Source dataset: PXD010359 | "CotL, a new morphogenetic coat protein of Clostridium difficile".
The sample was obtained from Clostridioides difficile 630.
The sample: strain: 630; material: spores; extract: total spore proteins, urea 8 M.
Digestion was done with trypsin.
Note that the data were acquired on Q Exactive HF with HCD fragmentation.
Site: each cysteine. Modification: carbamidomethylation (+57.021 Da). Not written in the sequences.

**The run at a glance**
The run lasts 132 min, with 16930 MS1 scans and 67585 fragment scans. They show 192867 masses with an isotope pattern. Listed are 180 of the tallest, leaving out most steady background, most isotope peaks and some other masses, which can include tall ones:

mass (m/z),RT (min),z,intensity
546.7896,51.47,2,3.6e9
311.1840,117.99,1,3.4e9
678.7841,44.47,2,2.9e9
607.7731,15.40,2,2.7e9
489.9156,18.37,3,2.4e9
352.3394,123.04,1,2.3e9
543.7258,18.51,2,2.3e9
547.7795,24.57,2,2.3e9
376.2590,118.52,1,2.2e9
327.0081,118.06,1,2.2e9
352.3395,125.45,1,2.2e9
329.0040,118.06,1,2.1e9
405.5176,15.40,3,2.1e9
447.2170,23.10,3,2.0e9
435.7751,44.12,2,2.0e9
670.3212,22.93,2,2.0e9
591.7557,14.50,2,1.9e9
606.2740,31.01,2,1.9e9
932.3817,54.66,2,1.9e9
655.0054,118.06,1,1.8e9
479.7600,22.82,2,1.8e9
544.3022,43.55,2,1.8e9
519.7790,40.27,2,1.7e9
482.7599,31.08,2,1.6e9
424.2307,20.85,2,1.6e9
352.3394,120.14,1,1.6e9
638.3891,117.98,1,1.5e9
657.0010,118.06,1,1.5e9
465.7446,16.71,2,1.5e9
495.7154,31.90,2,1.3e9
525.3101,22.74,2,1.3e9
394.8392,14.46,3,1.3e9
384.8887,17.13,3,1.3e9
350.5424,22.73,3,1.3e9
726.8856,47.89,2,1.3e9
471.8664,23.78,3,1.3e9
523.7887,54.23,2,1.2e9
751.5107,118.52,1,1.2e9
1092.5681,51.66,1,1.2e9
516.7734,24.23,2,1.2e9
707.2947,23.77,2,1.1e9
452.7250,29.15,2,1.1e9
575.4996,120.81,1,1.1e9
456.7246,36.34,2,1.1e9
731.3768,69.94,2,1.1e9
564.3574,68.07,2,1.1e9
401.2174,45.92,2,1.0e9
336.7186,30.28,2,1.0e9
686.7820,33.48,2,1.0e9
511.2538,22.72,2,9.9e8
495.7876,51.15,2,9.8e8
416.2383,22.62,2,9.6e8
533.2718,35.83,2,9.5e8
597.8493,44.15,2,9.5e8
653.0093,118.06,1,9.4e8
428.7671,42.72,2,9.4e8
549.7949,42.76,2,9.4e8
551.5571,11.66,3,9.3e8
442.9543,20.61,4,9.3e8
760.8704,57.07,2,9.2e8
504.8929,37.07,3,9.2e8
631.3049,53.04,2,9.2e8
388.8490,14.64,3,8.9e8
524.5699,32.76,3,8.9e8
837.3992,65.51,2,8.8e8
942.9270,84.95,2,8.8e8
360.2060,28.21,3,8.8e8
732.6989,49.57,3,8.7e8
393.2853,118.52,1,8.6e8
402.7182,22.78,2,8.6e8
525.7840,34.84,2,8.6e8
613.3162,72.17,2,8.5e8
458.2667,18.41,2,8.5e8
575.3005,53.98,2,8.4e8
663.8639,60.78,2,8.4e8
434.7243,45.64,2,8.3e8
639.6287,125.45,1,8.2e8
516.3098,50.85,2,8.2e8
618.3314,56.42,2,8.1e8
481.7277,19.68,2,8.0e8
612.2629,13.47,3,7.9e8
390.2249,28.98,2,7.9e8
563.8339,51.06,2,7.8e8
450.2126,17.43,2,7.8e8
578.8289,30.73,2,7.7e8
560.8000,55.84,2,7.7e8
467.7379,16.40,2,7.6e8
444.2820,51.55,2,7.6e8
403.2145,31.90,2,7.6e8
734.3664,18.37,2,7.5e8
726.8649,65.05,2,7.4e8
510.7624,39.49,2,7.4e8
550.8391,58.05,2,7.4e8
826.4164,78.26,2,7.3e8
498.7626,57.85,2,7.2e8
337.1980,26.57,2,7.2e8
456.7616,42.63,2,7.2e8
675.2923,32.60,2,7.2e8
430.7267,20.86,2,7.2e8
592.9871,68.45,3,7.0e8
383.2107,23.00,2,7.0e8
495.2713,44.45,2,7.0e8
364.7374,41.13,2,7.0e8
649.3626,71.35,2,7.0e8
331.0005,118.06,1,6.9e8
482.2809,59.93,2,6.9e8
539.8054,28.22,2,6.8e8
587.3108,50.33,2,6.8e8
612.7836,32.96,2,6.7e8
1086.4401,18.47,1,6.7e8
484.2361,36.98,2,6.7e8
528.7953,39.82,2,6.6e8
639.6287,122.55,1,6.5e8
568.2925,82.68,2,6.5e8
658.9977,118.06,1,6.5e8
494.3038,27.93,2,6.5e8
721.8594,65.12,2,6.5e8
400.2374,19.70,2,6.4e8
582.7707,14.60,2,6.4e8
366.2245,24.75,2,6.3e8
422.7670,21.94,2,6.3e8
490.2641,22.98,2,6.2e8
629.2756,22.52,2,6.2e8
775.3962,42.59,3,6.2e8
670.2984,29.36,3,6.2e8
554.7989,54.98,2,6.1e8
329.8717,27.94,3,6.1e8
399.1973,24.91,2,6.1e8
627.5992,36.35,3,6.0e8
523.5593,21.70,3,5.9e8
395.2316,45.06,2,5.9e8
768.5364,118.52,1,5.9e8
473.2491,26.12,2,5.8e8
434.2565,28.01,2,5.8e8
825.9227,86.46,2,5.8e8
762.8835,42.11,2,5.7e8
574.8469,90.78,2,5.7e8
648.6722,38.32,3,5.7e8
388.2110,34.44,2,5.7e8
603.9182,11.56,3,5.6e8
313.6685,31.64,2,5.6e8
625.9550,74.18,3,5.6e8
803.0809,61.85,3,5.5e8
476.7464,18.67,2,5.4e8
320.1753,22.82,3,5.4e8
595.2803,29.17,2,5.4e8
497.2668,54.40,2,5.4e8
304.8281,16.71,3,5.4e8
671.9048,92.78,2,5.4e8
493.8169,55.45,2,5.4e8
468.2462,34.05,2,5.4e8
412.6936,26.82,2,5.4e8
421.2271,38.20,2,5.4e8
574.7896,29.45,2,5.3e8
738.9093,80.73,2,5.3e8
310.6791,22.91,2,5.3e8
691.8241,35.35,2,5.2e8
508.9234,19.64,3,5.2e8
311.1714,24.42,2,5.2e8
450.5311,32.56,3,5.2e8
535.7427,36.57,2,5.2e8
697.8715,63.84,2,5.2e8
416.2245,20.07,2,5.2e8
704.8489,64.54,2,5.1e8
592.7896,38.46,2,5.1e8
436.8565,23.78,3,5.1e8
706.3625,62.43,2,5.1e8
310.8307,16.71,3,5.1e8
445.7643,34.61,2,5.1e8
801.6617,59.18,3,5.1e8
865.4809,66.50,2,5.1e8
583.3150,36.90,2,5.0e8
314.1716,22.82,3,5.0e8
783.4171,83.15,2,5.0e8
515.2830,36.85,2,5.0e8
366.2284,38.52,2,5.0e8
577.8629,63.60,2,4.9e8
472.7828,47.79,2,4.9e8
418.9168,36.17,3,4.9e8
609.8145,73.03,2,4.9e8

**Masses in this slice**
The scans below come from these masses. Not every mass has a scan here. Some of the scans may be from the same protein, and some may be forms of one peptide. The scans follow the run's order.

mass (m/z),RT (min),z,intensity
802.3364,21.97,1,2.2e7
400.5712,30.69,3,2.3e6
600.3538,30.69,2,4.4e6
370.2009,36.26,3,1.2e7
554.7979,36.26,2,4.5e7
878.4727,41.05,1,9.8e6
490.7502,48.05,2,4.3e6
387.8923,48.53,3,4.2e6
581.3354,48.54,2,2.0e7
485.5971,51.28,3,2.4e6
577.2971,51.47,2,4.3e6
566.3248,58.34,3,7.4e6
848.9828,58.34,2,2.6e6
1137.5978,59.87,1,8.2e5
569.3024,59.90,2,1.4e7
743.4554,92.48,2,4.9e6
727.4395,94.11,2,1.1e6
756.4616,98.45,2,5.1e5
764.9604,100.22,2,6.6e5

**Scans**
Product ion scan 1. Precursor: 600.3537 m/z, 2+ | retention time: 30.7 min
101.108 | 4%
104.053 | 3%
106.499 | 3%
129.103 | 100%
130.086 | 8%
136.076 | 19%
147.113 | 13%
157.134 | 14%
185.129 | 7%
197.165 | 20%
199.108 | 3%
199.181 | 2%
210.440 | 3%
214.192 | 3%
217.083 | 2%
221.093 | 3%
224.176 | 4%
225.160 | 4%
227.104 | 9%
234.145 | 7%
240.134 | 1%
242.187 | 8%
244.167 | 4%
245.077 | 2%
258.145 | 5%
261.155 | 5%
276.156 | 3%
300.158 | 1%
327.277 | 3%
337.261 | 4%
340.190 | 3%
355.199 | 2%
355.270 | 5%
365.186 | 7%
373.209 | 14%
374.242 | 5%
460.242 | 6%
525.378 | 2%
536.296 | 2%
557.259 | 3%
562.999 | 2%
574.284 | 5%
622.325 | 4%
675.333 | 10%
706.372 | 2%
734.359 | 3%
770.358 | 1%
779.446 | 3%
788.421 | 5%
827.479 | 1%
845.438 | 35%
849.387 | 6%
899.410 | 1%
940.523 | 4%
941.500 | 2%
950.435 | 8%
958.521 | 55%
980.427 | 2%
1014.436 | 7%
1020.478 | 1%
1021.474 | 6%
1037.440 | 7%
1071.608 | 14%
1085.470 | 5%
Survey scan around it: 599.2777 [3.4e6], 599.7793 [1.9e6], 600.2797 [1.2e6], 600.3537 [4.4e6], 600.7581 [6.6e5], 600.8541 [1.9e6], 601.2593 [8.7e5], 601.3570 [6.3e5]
Peak labels:
147.113 y1 +K
276.156 y2 +E
373.209 y3 +P
460.242 y4 +S
574.284 y5 +N
675.333 y6 +T
788.421 y7 +L
845.438 y8 +G
958.521 y9 +I
1071.608 y10 +I
242.187 b2 +KI
355.270 b3 +I
525.378 b5 +GL
129.103 y1-H2O
130.086 y1-NH3
258.145 y2-H2O
355.199 y3-H2O
557.259 y5-NH3
941.500 y9-NH3
224.176 b2-H2O
225.160 b2-NH3
337.261 b3-H2O
101.108 a1
214.192 a2
327.277 a3
199.108 PE-CO internal
227.104 PE internal
Sequence: KIIGLTNSPEK
Assignment confidence: near certain, 99%

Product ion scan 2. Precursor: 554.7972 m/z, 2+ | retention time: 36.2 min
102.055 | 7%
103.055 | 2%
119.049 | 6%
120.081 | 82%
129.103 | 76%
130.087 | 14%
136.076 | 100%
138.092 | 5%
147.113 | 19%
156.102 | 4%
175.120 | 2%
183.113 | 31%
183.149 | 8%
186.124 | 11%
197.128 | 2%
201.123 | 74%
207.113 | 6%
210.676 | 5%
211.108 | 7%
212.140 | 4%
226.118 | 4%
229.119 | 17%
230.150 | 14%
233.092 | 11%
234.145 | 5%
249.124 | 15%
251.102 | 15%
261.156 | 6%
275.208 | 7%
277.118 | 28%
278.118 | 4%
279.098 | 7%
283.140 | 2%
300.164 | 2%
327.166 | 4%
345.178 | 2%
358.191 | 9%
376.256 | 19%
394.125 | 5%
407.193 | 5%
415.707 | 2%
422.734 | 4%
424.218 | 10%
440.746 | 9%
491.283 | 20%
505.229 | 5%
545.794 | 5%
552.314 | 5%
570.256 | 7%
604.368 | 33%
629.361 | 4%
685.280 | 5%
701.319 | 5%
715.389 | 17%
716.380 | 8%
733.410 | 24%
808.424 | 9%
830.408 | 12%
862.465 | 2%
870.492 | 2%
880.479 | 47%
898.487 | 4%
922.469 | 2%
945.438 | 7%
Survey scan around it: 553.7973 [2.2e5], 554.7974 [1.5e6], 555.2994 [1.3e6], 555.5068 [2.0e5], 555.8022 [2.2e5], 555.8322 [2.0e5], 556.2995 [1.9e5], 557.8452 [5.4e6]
Peak labels:
147.113 y1 +K
275.208 y2 +K
376.256 y3 +T
491.283 y4 +D
604.368 y5 +I
733.410 y6 +E
880.479 y7 +F
440.746 y7^2+
229.119 b2 +EV
505.229 b4 +FE
129.103 y1-H2O
130.087 y1-NH3
716.380 y6-NH3
862.465 y7-H2O
211.108 b2-H2O
102.055 a1
201.123 a2
545.794 parent-H2O^2+
212.140 TK-H2O internal
230.150 TK internal
249.124 FE-CO internal
277.118 FE internal
327.166 DTK-H2O internal
345.178 DTK internal
120.081 immonium F
Sequence: EVFEIDTKK
Assignment confidence: near certain, 99%

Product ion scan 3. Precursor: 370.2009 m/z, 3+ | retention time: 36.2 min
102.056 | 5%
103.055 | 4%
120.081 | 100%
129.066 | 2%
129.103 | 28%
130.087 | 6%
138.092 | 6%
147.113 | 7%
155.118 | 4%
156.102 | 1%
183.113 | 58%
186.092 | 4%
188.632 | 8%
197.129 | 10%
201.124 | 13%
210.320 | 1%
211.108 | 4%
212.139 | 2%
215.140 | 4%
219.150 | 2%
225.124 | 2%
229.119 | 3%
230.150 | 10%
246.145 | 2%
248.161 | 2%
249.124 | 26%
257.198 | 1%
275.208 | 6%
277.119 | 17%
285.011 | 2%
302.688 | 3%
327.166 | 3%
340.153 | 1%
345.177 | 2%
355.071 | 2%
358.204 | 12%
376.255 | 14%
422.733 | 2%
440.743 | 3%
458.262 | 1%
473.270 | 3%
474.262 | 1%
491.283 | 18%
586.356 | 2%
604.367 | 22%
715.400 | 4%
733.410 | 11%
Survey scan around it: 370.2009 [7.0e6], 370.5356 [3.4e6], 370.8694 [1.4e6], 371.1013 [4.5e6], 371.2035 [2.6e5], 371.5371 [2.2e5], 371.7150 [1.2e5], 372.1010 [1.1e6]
Same neutral mass as scan 2, at another charge and at about the same time. Shared peaks include scan 2's b2, y1, y2, y3, y4, y5, y6 and y7^2+.
Peak labels:
147.113 y1 +K
275.208 y2 +K
376.255 y3 +T
188.632 y3^2+
491.283 y4 +D
246.145 y4^2+
604.367 y5 +I
302.688 y5^2+
733.410 y6 +E
440.743 y7^2+ +F
229.119 b2 +EV
129.103 y1-H2O
130.087 y1-NH3
257.198 y2-H2O
473.270 y4-H2O
586.356 y5-H2O
715.400 y6-H2O
358.204 y6-H2O^2+
211.108 b2-H2O
102.056 a1
201.124 a2
212.139 TK-H2O internal
230.150 TK internal
249.124 FE-CO internal
277.119 FE internal
327.166 DTK-H2O internal
345.177 DTK internal
458.262 IDTK internal
120.081 immonium F
Sequence: EVFEIDTKK
Assignment confidence: near certain, 99%

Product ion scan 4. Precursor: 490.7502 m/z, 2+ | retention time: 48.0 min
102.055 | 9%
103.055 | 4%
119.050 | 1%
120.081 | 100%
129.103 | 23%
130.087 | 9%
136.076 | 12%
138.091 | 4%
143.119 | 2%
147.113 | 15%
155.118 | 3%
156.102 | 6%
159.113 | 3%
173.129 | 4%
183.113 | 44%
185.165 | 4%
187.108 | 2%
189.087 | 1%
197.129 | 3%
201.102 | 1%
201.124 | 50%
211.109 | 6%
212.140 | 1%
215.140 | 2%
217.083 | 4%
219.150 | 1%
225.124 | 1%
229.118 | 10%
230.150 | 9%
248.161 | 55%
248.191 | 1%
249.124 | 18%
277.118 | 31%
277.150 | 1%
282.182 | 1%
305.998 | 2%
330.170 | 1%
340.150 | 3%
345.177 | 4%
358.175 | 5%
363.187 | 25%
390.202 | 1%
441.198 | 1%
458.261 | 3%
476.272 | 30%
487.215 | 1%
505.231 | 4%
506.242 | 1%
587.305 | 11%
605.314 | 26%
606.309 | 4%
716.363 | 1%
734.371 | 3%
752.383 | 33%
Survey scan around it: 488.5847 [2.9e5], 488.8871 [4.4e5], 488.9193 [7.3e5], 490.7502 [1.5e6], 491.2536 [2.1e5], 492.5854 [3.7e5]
Compared with scan 2, this peptide measures about 128.09 Da lighter. The peaks in common include that scan's b2, b4 and y1. Shifted by that mass: scan 2's y3 to 248.161 (y2 here), y4 to 363.187 (y3 here), y5 to 476.272 (y4 here), y6 to 605.314 (y5 here), y7 to 752.383 (y6 here).
Peak labels:
147.113 y1 +K
248.161 y2 +T
363.187 y3 +D
476.272 y4 +I
605.314 y5 +E
752.383 y6 +F
229.118 b2 +EV
505.231 b4 +FE
129.103 y1-H2O
130.087 y1-NH3
230.150 y2-H2O
345.177 y3-H2O
458.261 y4-H2O
587.305 y5-H2O
734.371 y6-H2O
211.109 b2-H2O
358.175 b3-H2O
487.215 b4-H2O
102.055 a1
201.124 a2
189.087 DT-CO internal
217.083 DT internal
249.124 FE-CO internal
277.118 FE internal
390.202 FEI internal
120.081 immonium F
Sequence: EVFEIDTK
Assignment confidence: near certain, 99%

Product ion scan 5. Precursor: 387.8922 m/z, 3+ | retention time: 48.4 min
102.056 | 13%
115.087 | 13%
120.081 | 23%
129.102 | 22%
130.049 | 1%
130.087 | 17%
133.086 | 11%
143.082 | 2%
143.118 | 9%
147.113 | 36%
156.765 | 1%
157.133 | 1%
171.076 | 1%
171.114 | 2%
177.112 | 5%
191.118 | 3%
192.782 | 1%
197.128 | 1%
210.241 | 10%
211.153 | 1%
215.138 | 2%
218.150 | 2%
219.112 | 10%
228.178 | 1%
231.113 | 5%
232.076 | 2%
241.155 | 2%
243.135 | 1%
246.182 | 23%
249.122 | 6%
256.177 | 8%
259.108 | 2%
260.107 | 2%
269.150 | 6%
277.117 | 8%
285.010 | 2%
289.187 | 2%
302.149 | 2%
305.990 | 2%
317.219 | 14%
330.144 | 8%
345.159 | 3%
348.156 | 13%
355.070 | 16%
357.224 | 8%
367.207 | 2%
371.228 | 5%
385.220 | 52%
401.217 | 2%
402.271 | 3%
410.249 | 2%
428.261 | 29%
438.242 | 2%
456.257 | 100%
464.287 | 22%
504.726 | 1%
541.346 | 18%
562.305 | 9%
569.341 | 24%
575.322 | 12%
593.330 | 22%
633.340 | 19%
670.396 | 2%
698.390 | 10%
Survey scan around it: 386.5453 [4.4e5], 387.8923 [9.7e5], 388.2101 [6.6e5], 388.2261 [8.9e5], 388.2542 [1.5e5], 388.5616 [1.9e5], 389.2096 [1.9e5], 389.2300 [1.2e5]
Peak labels:
147.113 y1 +K
246.182 y2 +V
317.219 y3 +A
464.287 y4 +F
593.330 y5 +E
256.177 b2 +RV
385.220 b3 +E
456.257 b4 +A
569.341 b5 +I
698.390 b6 +E
129.102 y1-H2O
130.087 y1-NH3
575.322 y5-H2O
120.081 b2-NH3^2+
367.207 b3-H2O
438.242 b4-H2O
357.224 a3
428.261 a4
541.346 a5
143.118 AV-CO internal
171.114 AV internal
191.118 FA-CO internal
215.138 IE-CO internal
219.112 FA internal
243.135 IE internal
249.122 EF-CO internal
259.108 EF-H2O internal
277.117 EF internal
330.144 EFA-H2O internal
348.156 EFA internal
102.056 immonium E
Sequence: RVEAIEFAVK
Assignment confidence: near certain, 99%

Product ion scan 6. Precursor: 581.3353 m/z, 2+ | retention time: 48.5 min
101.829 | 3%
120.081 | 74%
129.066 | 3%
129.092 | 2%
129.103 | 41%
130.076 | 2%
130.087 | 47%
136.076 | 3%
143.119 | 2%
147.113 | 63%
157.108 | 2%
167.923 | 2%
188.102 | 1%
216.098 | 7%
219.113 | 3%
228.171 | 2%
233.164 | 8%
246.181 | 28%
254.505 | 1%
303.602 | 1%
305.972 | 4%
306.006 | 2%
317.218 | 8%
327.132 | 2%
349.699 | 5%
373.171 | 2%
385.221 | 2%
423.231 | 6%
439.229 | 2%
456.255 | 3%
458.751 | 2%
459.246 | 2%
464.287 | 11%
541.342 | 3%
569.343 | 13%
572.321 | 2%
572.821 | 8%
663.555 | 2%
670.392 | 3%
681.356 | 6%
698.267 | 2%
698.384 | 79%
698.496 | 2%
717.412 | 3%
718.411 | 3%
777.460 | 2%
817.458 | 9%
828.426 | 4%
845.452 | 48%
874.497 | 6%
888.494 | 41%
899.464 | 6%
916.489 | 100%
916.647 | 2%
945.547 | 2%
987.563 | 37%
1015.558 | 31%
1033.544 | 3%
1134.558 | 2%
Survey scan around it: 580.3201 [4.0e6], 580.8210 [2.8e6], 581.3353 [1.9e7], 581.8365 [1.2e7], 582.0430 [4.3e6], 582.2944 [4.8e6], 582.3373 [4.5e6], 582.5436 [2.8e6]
The same neutral mass as scan 5, at another charge and at about the same time. Recurring here: that scan's b3, b4, b5, b6, y1, y2, y3 and y4.
Peak labels:
147.113 y1 +K
246.181 y2 +V
317.218 y3 +A
464.287 y4 +F
777.460 y7 +AIE
385.221 b3 +RVE
456.255 b4 +A
569.343 b5 +I
698.384 b6 +E
349.699 b6^2+
845.452 b7 +F
423.231 b7^2+
916.489 b8 +A
458.751 b8^2+
1015.558 b9 +V
129.103 y1-H2O
130.087 y1-NH3
228.171 y2-H2O
888.494 y8-H2O
987.563 y9-H2O
439.229 b4-NH3
681.356 b6-NH3
828.426 b7-NH3
899.464 b8-NH3
670.392 a6
817.458 a7
572.821 parent-NH3^2+
219.113 FA internal
120.081 immonium F
Sequence: RVEAIEFAVK
Assignment confidence: near certain, 99%

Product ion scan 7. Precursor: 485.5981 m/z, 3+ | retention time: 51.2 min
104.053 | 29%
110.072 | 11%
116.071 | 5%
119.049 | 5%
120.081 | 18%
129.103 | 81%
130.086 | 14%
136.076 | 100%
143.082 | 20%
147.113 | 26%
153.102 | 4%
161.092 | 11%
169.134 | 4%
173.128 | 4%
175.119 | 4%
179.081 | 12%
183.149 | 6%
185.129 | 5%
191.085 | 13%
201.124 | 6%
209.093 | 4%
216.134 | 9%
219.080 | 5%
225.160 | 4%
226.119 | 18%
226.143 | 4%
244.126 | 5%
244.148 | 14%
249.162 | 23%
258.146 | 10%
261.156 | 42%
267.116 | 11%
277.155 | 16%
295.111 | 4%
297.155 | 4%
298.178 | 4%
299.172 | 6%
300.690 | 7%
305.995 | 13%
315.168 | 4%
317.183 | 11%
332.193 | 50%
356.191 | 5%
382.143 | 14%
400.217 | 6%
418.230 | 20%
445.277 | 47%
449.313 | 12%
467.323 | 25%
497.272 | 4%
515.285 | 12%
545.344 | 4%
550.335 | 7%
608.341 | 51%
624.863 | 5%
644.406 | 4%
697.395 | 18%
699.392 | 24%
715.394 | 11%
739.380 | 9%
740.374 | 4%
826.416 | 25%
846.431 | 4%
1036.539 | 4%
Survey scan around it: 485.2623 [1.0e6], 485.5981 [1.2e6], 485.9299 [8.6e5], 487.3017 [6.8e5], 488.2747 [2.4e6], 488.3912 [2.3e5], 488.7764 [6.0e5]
Peak labels:
147.113 y1 +K
261.156 y2 +N
332.193 y3 +A
445.277 y4 +L
608.341 y5 +Y
739.380 y6 +M
826.416 y7 +S
1036.539 y9 +PL
317.183 b3 +TSK
418.230 b4 +T
515.285 b5 +P
258.146 b5^2+
715.394 b7 +LS
846.431 b8 +M
129.103 y1-H2O
130.086 y1-NH3
244.126 y2-NH3
315.168 y3-NH3
299.172 b3-H2O
400.217 b4-H2O
497.272 b5-H2O
697.395 b7-H2O
161.092 a2
173.128 LS-CO internal
185.129 LA internal
191.085 SM-CO internal
201.124 LS internal
216.134 SK internal
219.080 SM internal
249.162 YL-CO internal
267.116 MY-CO internal
277.155 YL internal
295.111 MY internal
298.178 PLS internal
382.143 SMY internal
104.053 immonium M
136.076 immonium Y
Sequence: TSKTPLSMYLANK at M+1
Assignment confidence: near certain, 99%

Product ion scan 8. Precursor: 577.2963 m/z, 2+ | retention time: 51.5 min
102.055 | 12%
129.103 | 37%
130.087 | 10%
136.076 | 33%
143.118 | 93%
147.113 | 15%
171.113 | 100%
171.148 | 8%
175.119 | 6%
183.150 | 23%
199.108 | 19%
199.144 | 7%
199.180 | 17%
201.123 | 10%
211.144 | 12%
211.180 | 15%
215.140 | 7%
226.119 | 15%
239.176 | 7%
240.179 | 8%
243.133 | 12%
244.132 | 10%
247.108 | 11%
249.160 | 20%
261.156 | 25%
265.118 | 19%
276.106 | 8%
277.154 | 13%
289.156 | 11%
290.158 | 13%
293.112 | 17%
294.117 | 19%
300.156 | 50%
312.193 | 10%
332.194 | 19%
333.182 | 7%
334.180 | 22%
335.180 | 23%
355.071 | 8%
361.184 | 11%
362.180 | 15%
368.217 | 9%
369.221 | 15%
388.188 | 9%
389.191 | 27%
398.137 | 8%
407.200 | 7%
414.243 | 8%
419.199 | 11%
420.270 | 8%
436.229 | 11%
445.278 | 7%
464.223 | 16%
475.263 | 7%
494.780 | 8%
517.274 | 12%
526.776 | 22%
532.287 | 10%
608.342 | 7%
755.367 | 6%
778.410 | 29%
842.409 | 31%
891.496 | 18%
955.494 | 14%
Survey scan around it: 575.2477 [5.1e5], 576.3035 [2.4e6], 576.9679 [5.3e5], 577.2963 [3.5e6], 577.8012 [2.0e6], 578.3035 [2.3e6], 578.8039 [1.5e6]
Peak labels:
147.113 y1 +K
261.156 y2 +N
332.194 y3 +A
445.278 y4 +L
608.342 y5 +Y
842.409 y7 +SM(ox)
955.494 y8 +L
526.776 y9^2+ +P
199.108 b2 +TP
312.193 b3 +L
129.103 y1-H2O
130.087 y1-NH3
244.132 y2-NH3
778.410 y7-CH4SO
891.496 y8-CH4SO
494.780 y9-CH4SO^2+
171.113 a2
398.137 SM(ox)Y internal
136.076 immonium Y
Sequence: TPLSM(ox)YLANK
Assignment confidence: very likely, 90%

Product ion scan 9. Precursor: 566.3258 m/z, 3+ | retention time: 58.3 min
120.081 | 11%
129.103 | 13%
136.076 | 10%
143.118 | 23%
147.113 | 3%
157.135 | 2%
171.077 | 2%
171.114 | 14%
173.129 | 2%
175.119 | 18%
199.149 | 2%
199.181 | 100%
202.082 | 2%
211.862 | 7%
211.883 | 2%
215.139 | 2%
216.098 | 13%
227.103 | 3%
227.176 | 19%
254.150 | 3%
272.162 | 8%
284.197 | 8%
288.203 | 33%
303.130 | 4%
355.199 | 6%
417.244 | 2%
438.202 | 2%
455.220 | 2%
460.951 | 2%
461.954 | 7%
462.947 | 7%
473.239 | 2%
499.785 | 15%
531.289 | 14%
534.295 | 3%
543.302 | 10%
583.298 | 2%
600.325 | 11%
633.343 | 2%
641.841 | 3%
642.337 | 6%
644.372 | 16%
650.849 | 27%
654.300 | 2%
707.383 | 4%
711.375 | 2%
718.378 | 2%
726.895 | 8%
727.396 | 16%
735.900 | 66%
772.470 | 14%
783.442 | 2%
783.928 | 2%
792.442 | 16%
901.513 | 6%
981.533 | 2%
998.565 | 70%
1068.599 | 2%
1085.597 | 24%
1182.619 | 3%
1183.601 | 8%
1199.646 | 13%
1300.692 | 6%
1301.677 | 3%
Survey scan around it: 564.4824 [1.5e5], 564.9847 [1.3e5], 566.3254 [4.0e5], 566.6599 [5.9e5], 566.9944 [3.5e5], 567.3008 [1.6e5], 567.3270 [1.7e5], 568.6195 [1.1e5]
Peak labels:
175.119 y1 +R
288.203 y2 +I
417.244 y3 +E
531.289 y4 +N
644.372 y5 +L
772.470 y6 +K
901.513 y7 +E
998.565 y8 +P
499.785 y8^2+
1085.597 y9 +S
543.302 y9^2+
1199.646 y10 +N
600.325 y10^2+
1300.692 y11 +T
650.849 y11^2+
707.383 y12^2+ +L
735.900 y13^2+ +G
792.442 y14^2+ +I
227.176 b2 +II
284.197 b3 +G
981.533 y8-NH3
534.295 y9-H2O^2+
1182.619 y10-NH3
641.841 y11-H2O^2+
642.337 y11-NH3^2+
726.895 y13-H2O^2+
783.442 y14-H2O^2+
783.928 y14-NH3^2+
199.181 a2
143.118 IG-CO internal
171.114 IG internal
202.082 NS internal
215.139 LT internal
216.098 TN internal
227.103 PE internal
254.150 GLT-H2O internal
272.162 GLT internal
303.130 TNS internal
355.199 PEK internal
Sequence: IIGLTNSPEKLNEIR
Assignment confidence: near certain, 99%

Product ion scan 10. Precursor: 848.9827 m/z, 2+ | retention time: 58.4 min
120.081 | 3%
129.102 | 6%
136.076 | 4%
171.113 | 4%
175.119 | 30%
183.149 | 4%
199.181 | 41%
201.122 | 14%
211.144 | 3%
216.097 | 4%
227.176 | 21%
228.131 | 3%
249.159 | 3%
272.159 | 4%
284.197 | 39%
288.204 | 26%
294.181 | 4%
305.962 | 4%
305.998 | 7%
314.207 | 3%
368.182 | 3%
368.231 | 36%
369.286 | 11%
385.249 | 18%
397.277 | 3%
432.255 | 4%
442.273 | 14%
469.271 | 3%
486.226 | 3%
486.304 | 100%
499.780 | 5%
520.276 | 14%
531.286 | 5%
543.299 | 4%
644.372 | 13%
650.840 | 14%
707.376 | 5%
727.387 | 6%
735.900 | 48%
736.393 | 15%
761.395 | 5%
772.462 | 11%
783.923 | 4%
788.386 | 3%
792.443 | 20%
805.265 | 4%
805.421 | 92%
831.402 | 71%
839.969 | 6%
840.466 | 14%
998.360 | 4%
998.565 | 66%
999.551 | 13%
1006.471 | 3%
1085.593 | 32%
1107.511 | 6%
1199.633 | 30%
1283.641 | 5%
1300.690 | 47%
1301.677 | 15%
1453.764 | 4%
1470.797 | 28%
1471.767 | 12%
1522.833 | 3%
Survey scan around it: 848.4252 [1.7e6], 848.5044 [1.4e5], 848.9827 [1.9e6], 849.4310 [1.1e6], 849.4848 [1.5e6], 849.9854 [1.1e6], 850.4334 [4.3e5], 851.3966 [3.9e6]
Same neutral mass as scan 9, at another charge and at about the same time. Recurring here: that scan's y9, y9^2+, y10, y11, y11^2+, y12^2+, y13^2+ and y14^2+.
Peak labels:
175.119 y1 +R
288.204 y2 +I
531.286 y4 +NE
644.372 y5 +L
772.462 y6 +K
998.565 y8 +PE
499.780 y8^2+
1085.593 y9 +S
543.299 y9^2+
1199.633 y10 +N
1300.690 y11 +T
650.840 y11^2+
707.376 y12^2+ +L
1470.797 y13 +G
735.900 y13^2+
792.443 y14^2+ +I
227.176 b2 +II
284.197 b3 +G
397.277 b4 +L
1522.833 b14
1283.641 y11-NH3
1453.764 y13-NH3
727.387 y13-NH3^2+
783.923 y14-NH3^2+
199.181 a2
369.286 a4
839.969 parent-H2O^2+
840.466 parent-NH3^2+
171.113 IG internal
216.097 TN internal
272.159 GLT internal
Sequence: IIGLTNSPEKLNEIR
Assignment confidence: near certain, 99%

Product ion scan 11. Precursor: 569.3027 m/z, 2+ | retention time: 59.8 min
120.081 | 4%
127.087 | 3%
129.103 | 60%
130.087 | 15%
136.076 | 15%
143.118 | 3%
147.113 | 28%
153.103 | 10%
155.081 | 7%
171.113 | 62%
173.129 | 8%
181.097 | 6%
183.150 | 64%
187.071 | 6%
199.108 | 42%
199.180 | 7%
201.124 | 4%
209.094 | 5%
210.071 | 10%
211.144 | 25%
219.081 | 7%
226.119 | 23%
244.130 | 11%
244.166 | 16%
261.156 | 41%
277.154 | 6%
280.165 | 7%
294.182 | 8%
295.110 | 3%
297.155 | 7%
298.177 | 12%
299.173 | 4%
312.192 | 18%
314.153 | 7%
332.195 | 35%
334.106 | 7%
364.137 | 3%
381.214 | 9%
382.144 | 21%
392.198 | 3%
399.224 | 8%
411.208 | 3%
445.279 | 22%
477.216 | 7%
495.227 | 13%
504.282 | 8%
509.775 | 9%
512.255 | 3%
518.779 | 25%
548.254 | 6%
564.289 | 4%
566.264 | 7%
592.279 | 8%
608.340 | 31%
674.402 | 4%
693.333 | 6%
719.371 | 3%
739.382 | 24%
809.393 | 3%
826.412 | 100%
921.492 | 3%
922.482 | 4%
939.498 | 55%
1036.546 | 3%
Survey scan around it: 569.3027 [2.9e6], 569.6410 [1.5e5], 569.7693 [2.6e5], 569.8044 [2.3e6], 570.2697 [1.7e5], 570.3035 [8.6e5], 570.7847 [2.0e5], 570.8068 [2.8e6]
Against scan 8, this peptide measures about 15.99 Da lighter. Shared peaks include that scan's b2, b3, y1, y2, y3, y4 and y5. Shifted by that mass, divided by the ion's charge: scan 8's y7 to 826.412, y8 to 939.498, y9^2+ to 518.779.
Peak labels:
147.113 y1 +K
261.156 y2 +N
332.195 y3 +A
445.279 y4 +L
608.340 y5 +Y
739.382 y6 +M
826.412 y7 +S
939.498 y8 +L
1036.546 y9 +P
518.779 y9^2+
199.108 b2 +TP
312.192 b3 +L
399.224 b4 +S
693.333 b6 +MY
129.103 y1-H2O
130.087 y1-NH3
244.130 y2-NH3
809.393 y7-NH3
921.492 y8-H2O
509.775 y9-H2O^2+
181.097 b2-H2O
294.182 b3-H2O
381.214 b4-H2O
512.255 b5-H2O
171.113 a2
173.129 LS-CO internal
183.150 PL-CO internal
201.124 LS internal
211.144 PL internal
219.081 SM internal
277.154 YL internal
280.165 PLS-H2O internal
295.110 MY internal
298.177 PLS internal
299.173 LAN internal
382.144 SMY internal
495.227 LSMY internal
592.279 PLSMY internal
136.076 immonium Y
Sequence: TPLSMYLANK
Assignment confidence: near certain, 99%

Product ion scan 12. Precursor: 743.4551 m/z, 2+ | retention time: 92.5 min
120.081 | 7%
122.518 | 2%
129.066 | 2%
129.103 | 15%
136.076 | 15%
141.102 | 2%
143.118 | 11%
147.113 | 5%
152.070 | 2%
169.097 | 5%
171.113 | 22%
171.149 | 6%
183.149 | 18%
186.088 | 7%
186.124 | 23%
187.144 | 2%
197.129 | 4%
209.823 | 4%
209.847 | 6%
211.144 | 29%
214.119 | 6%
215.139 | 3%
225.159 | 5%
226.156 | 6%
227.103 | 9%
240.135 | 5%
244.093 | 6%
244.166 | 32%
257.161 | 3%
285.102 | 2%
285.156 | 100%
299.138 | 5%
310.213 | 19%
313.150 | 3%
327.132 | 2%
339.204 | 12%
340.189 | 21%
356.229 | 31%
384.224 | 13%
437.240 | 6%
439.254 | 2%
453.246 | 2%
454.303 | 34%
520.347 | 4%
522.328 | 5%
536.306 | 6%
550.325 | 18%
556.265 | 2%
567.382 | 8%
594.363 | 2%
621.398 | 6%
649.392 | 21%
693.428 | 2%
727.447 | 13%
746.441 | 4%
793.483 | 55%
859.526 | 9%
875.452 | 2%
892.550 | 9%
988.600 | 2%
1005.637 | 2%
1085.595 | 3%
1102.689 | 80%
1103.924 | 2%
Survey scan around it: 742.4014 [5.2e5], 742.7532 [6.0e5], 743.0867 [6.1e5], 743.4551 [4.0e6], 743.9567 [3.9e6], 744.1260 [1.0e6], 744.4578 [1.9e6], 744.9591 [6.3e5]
Peak labels:
147.113 y1 +K
244.166 y2 +P
454.303 y4 +PI
567.382 y5 +I
793.483 y7 +PE
892.550 y8 +V
1005.637 y9 +L
1102.689 y10 +P
171.113 b2 +VA
285.156 b3 +N
384.224 b4 +V
594.363 b6 +PL
693.428 b7 +V
129.103 y1-H2O
226.156 y2-H2O
988.600 y9-NH3
649.392 y12-H2O^2+
143.118 a2
257.161 a3
356.229 a4
183.149 PL-CO internal
186.088 AN internal
186.124 NV-CO internal
197.129 VP internal
211.144 PL internal
214.119 NV internal
227.103 PE internal
310.213 VPL internal
340.189 PEI internal
437.240 PEIP internal
439.254 LVPE internal
536.306 PLVPE internal
550.325 PEIPI internal
Sequence: VANVPLVPEIPIPK
Assignment confidence: near certain, 99%

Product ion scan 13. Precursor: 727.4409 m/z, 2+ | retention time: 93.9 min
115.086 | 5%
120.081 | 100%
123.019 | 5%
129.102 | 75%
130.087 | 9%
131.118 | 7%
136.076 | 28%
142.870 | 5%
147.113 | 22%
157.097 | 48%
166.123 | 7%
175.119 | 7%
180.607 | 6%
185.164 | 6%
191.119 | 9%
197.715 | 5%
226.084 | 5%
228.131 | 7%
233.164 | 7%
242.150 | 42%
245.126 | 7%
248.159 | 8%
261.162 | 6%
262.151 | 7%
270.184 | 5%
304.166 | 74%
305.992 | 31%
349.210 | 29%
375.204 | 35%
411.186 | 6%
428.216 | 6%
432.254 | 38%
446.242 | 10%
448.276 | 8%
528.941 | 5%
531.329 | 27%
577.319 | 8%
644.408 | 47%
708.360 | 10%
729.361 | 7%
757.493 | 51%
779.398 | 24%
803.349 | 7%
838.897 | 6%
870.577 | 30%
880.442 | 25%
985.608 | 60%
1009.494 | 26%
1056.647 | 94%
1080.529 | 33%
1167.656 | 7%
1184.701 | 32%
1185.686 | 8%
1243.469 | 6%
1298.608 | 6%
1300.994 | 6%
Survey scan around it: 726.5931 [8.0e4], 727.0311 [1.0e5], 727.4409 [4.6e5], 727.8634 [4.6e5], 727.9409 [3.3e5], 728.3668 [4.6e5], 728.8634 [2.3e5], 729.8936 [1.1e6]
Peak labels:
175.119 y1 +R
262.151 y2 +S
432.254 y4 +GI
531.329 y5 +V
644.408 y6 +L
757.493 y7 +I
870.577 y8 +I
985.608 y9 +D
1056.647 y10 +A
1184.701 y11 +Q
157.097 b2 +GV
270.184 b3 +L
245.126 y2-NH3
129.102 a2
242.150 LQ internal
428.216 LQAD internal
Sequence: GVLQADIILVGISR
Assignment confidence: near certain, 99%

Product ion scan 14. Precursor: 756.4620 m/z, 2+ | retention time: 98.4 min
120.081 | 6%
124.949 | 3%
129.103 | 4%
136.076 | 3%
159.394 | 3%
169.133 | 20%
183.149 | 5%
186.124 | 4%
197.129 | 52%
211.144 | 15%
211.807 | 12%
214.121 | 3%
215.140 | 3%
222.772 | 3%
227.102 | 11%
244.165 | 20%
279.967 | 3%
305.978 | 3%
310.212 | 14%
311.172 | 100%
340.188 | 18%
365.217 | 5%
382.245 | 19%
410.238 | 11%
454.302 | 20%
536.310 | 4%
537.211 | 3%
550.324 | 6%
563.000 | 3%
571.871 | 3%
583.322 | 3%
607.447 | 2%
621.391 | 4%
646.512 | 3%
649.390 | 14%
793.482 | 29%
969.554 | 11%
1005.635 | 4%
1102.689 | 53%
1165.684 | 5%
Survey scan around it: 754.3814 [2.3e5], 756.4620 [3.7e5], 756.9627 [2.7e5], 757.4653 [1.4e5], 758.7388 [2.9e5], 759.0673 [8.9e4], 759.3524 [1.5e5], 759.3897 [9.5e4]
Against scan 12, the neutral mass is about 26.01 Da heavier. The peaks in common include scan 12's y2, y4, y7, y9 and y10. Shifted by that mass: that scan's b2 to 197.129, b3 to 311.172, b4 to 410.238.
Peak labels:
244.165 y2 +PK
454.302 y4 +PI
793.482 y7 +PEI
1005.635 y9 +LV
1102.689 y10 +P
197.129 b2 +(+26)-VA
311.172 b3 +N
410.238 b4 +V
129.103 y1-H2O
169.133 a2
382.245 a4
183.149 PL-CO internal
186.124 NV-CO internal
211.144 PL internal
214.121 NV internal
227.102 PE internal
310.212 VPL internal
340.188 PEI internal
536.310 PLVPE internal
550.324 PEIPI internal
649.390 PLVPEI internal
Sequence: (+26)-VANVPLVPEIPIPK
Assignment confidence: very likely, 85%

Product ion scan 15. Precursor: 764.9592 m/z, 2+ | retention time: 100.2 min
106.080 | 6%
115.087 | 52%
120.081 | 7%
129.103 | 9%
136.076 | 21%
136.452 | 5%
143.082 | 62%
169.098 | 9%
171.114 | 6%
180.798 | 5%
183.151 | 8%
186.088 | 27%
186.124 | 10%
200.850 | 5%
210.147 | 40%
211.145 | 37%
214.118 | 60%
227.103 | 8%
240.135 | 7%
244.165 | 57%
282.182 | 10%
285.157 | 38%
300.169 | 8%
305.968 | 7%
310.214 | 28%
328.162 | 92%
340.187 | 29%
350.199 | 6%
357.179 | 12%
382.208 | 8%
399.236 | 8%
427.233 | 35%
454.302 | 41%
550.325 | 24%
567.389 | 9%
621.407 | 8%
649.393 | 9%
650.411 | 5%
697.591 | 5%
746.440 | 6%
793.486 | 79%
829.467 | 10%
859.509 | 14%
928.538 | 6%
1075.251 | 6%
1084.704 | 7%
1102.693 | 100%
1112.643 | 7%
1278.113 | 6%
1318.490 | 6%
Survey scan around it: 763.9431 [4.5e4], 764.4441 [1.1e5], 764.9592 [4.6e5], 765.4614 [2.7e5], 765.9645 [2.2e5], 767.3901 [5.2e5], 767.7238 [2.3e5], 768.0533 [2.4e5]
Relative to scan 12, the neutral mass is about 43.01 Da heavier. Recurring here: scan 12's y2, y4, y5, y7 and y10. Shifted by that mass: scan 12's b2 to 214.118, b3 to 328.162, b4 to 427.233.
Peak labels:
244.165 y2 +PK
454.302 y4 +PI
567.389 y5 +I
793.486 y7 +PE
1102.693 y10 +PLV
143.082 b1 +(carb)-V
214.118 b2 +A
328.162 b3 +N
427.233 b4 +V
129.103 y1-H2O
649.393 y12-H2O^2+
115.087 a1
186.124 a2
300.169 a3
399.236 a4
183.151 PL-CO internal
186.088 AN internal
211.145 PL internal
227.103 PE internal
285.157 ANV internal
310.214 VPL internal
340.187 PEI internal
382.208 ANVP internal
550.325 PEIPI internal
Sequence: (carb)-VANVPLVPEIPIPK
Assignment confidence: very likely, 90%

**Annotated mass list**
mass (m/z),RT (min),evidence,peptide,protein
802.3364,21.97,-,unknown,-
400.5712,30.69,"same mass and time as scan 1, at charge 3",KIIGLTNSPEK,CD630_24110
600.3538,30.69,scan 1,KIIGLTNSPEK,CD630_24110
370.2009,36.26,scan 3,EVFEIDTKK,CD630_24110
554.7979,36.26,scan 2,EVFEIDTKK,CD630_24110
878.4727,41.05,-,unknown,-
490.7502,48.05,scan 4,EVFEIDTK,CD630_24110
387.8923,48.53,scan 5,RVEAIEFAVK,CD630_24110
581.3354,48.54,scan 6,RVEAIEFAVK,CD630_24110
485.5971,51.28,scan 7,TSKTPLSMYLANK at M+1,CD630_24110
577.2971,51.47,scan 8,TPLSM(ox)YLANK,CD630_24110
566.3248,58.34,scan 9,IIGLTNSPEKLNEIR,CD630_24110
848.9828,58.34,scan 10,IIGLTNSPEKLNEIR,CD630_24110
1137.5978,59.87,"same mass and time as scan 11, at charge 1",TPLSMYLANK,CD630_24110
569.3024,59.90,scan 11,TPLSMYLANK,CD630_24110
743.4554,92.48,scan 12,VANVPLVPEIPIPK,CD630_24110
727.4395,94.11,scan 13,GVLQADIILVGISR,CD630_24110
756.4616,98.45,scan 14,(+26)-VANVPLVPEIPIPK,CD630_24110
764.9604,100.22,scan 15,(carb)-VANVPLVPEIPIPK,CD630_24110

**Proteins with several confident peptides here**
- Scans 1, 2, 3, 4, 5, 6, 7, 8, 9, 10, 11, 12, 13, 14 and 15: 9 peptides of Putative pyruvate, phosphate dikinase regulatory protein (CD630_24110, Q181Z6). These scans cover residues 124-133, 142-168 and 172-209 of its 280 residues.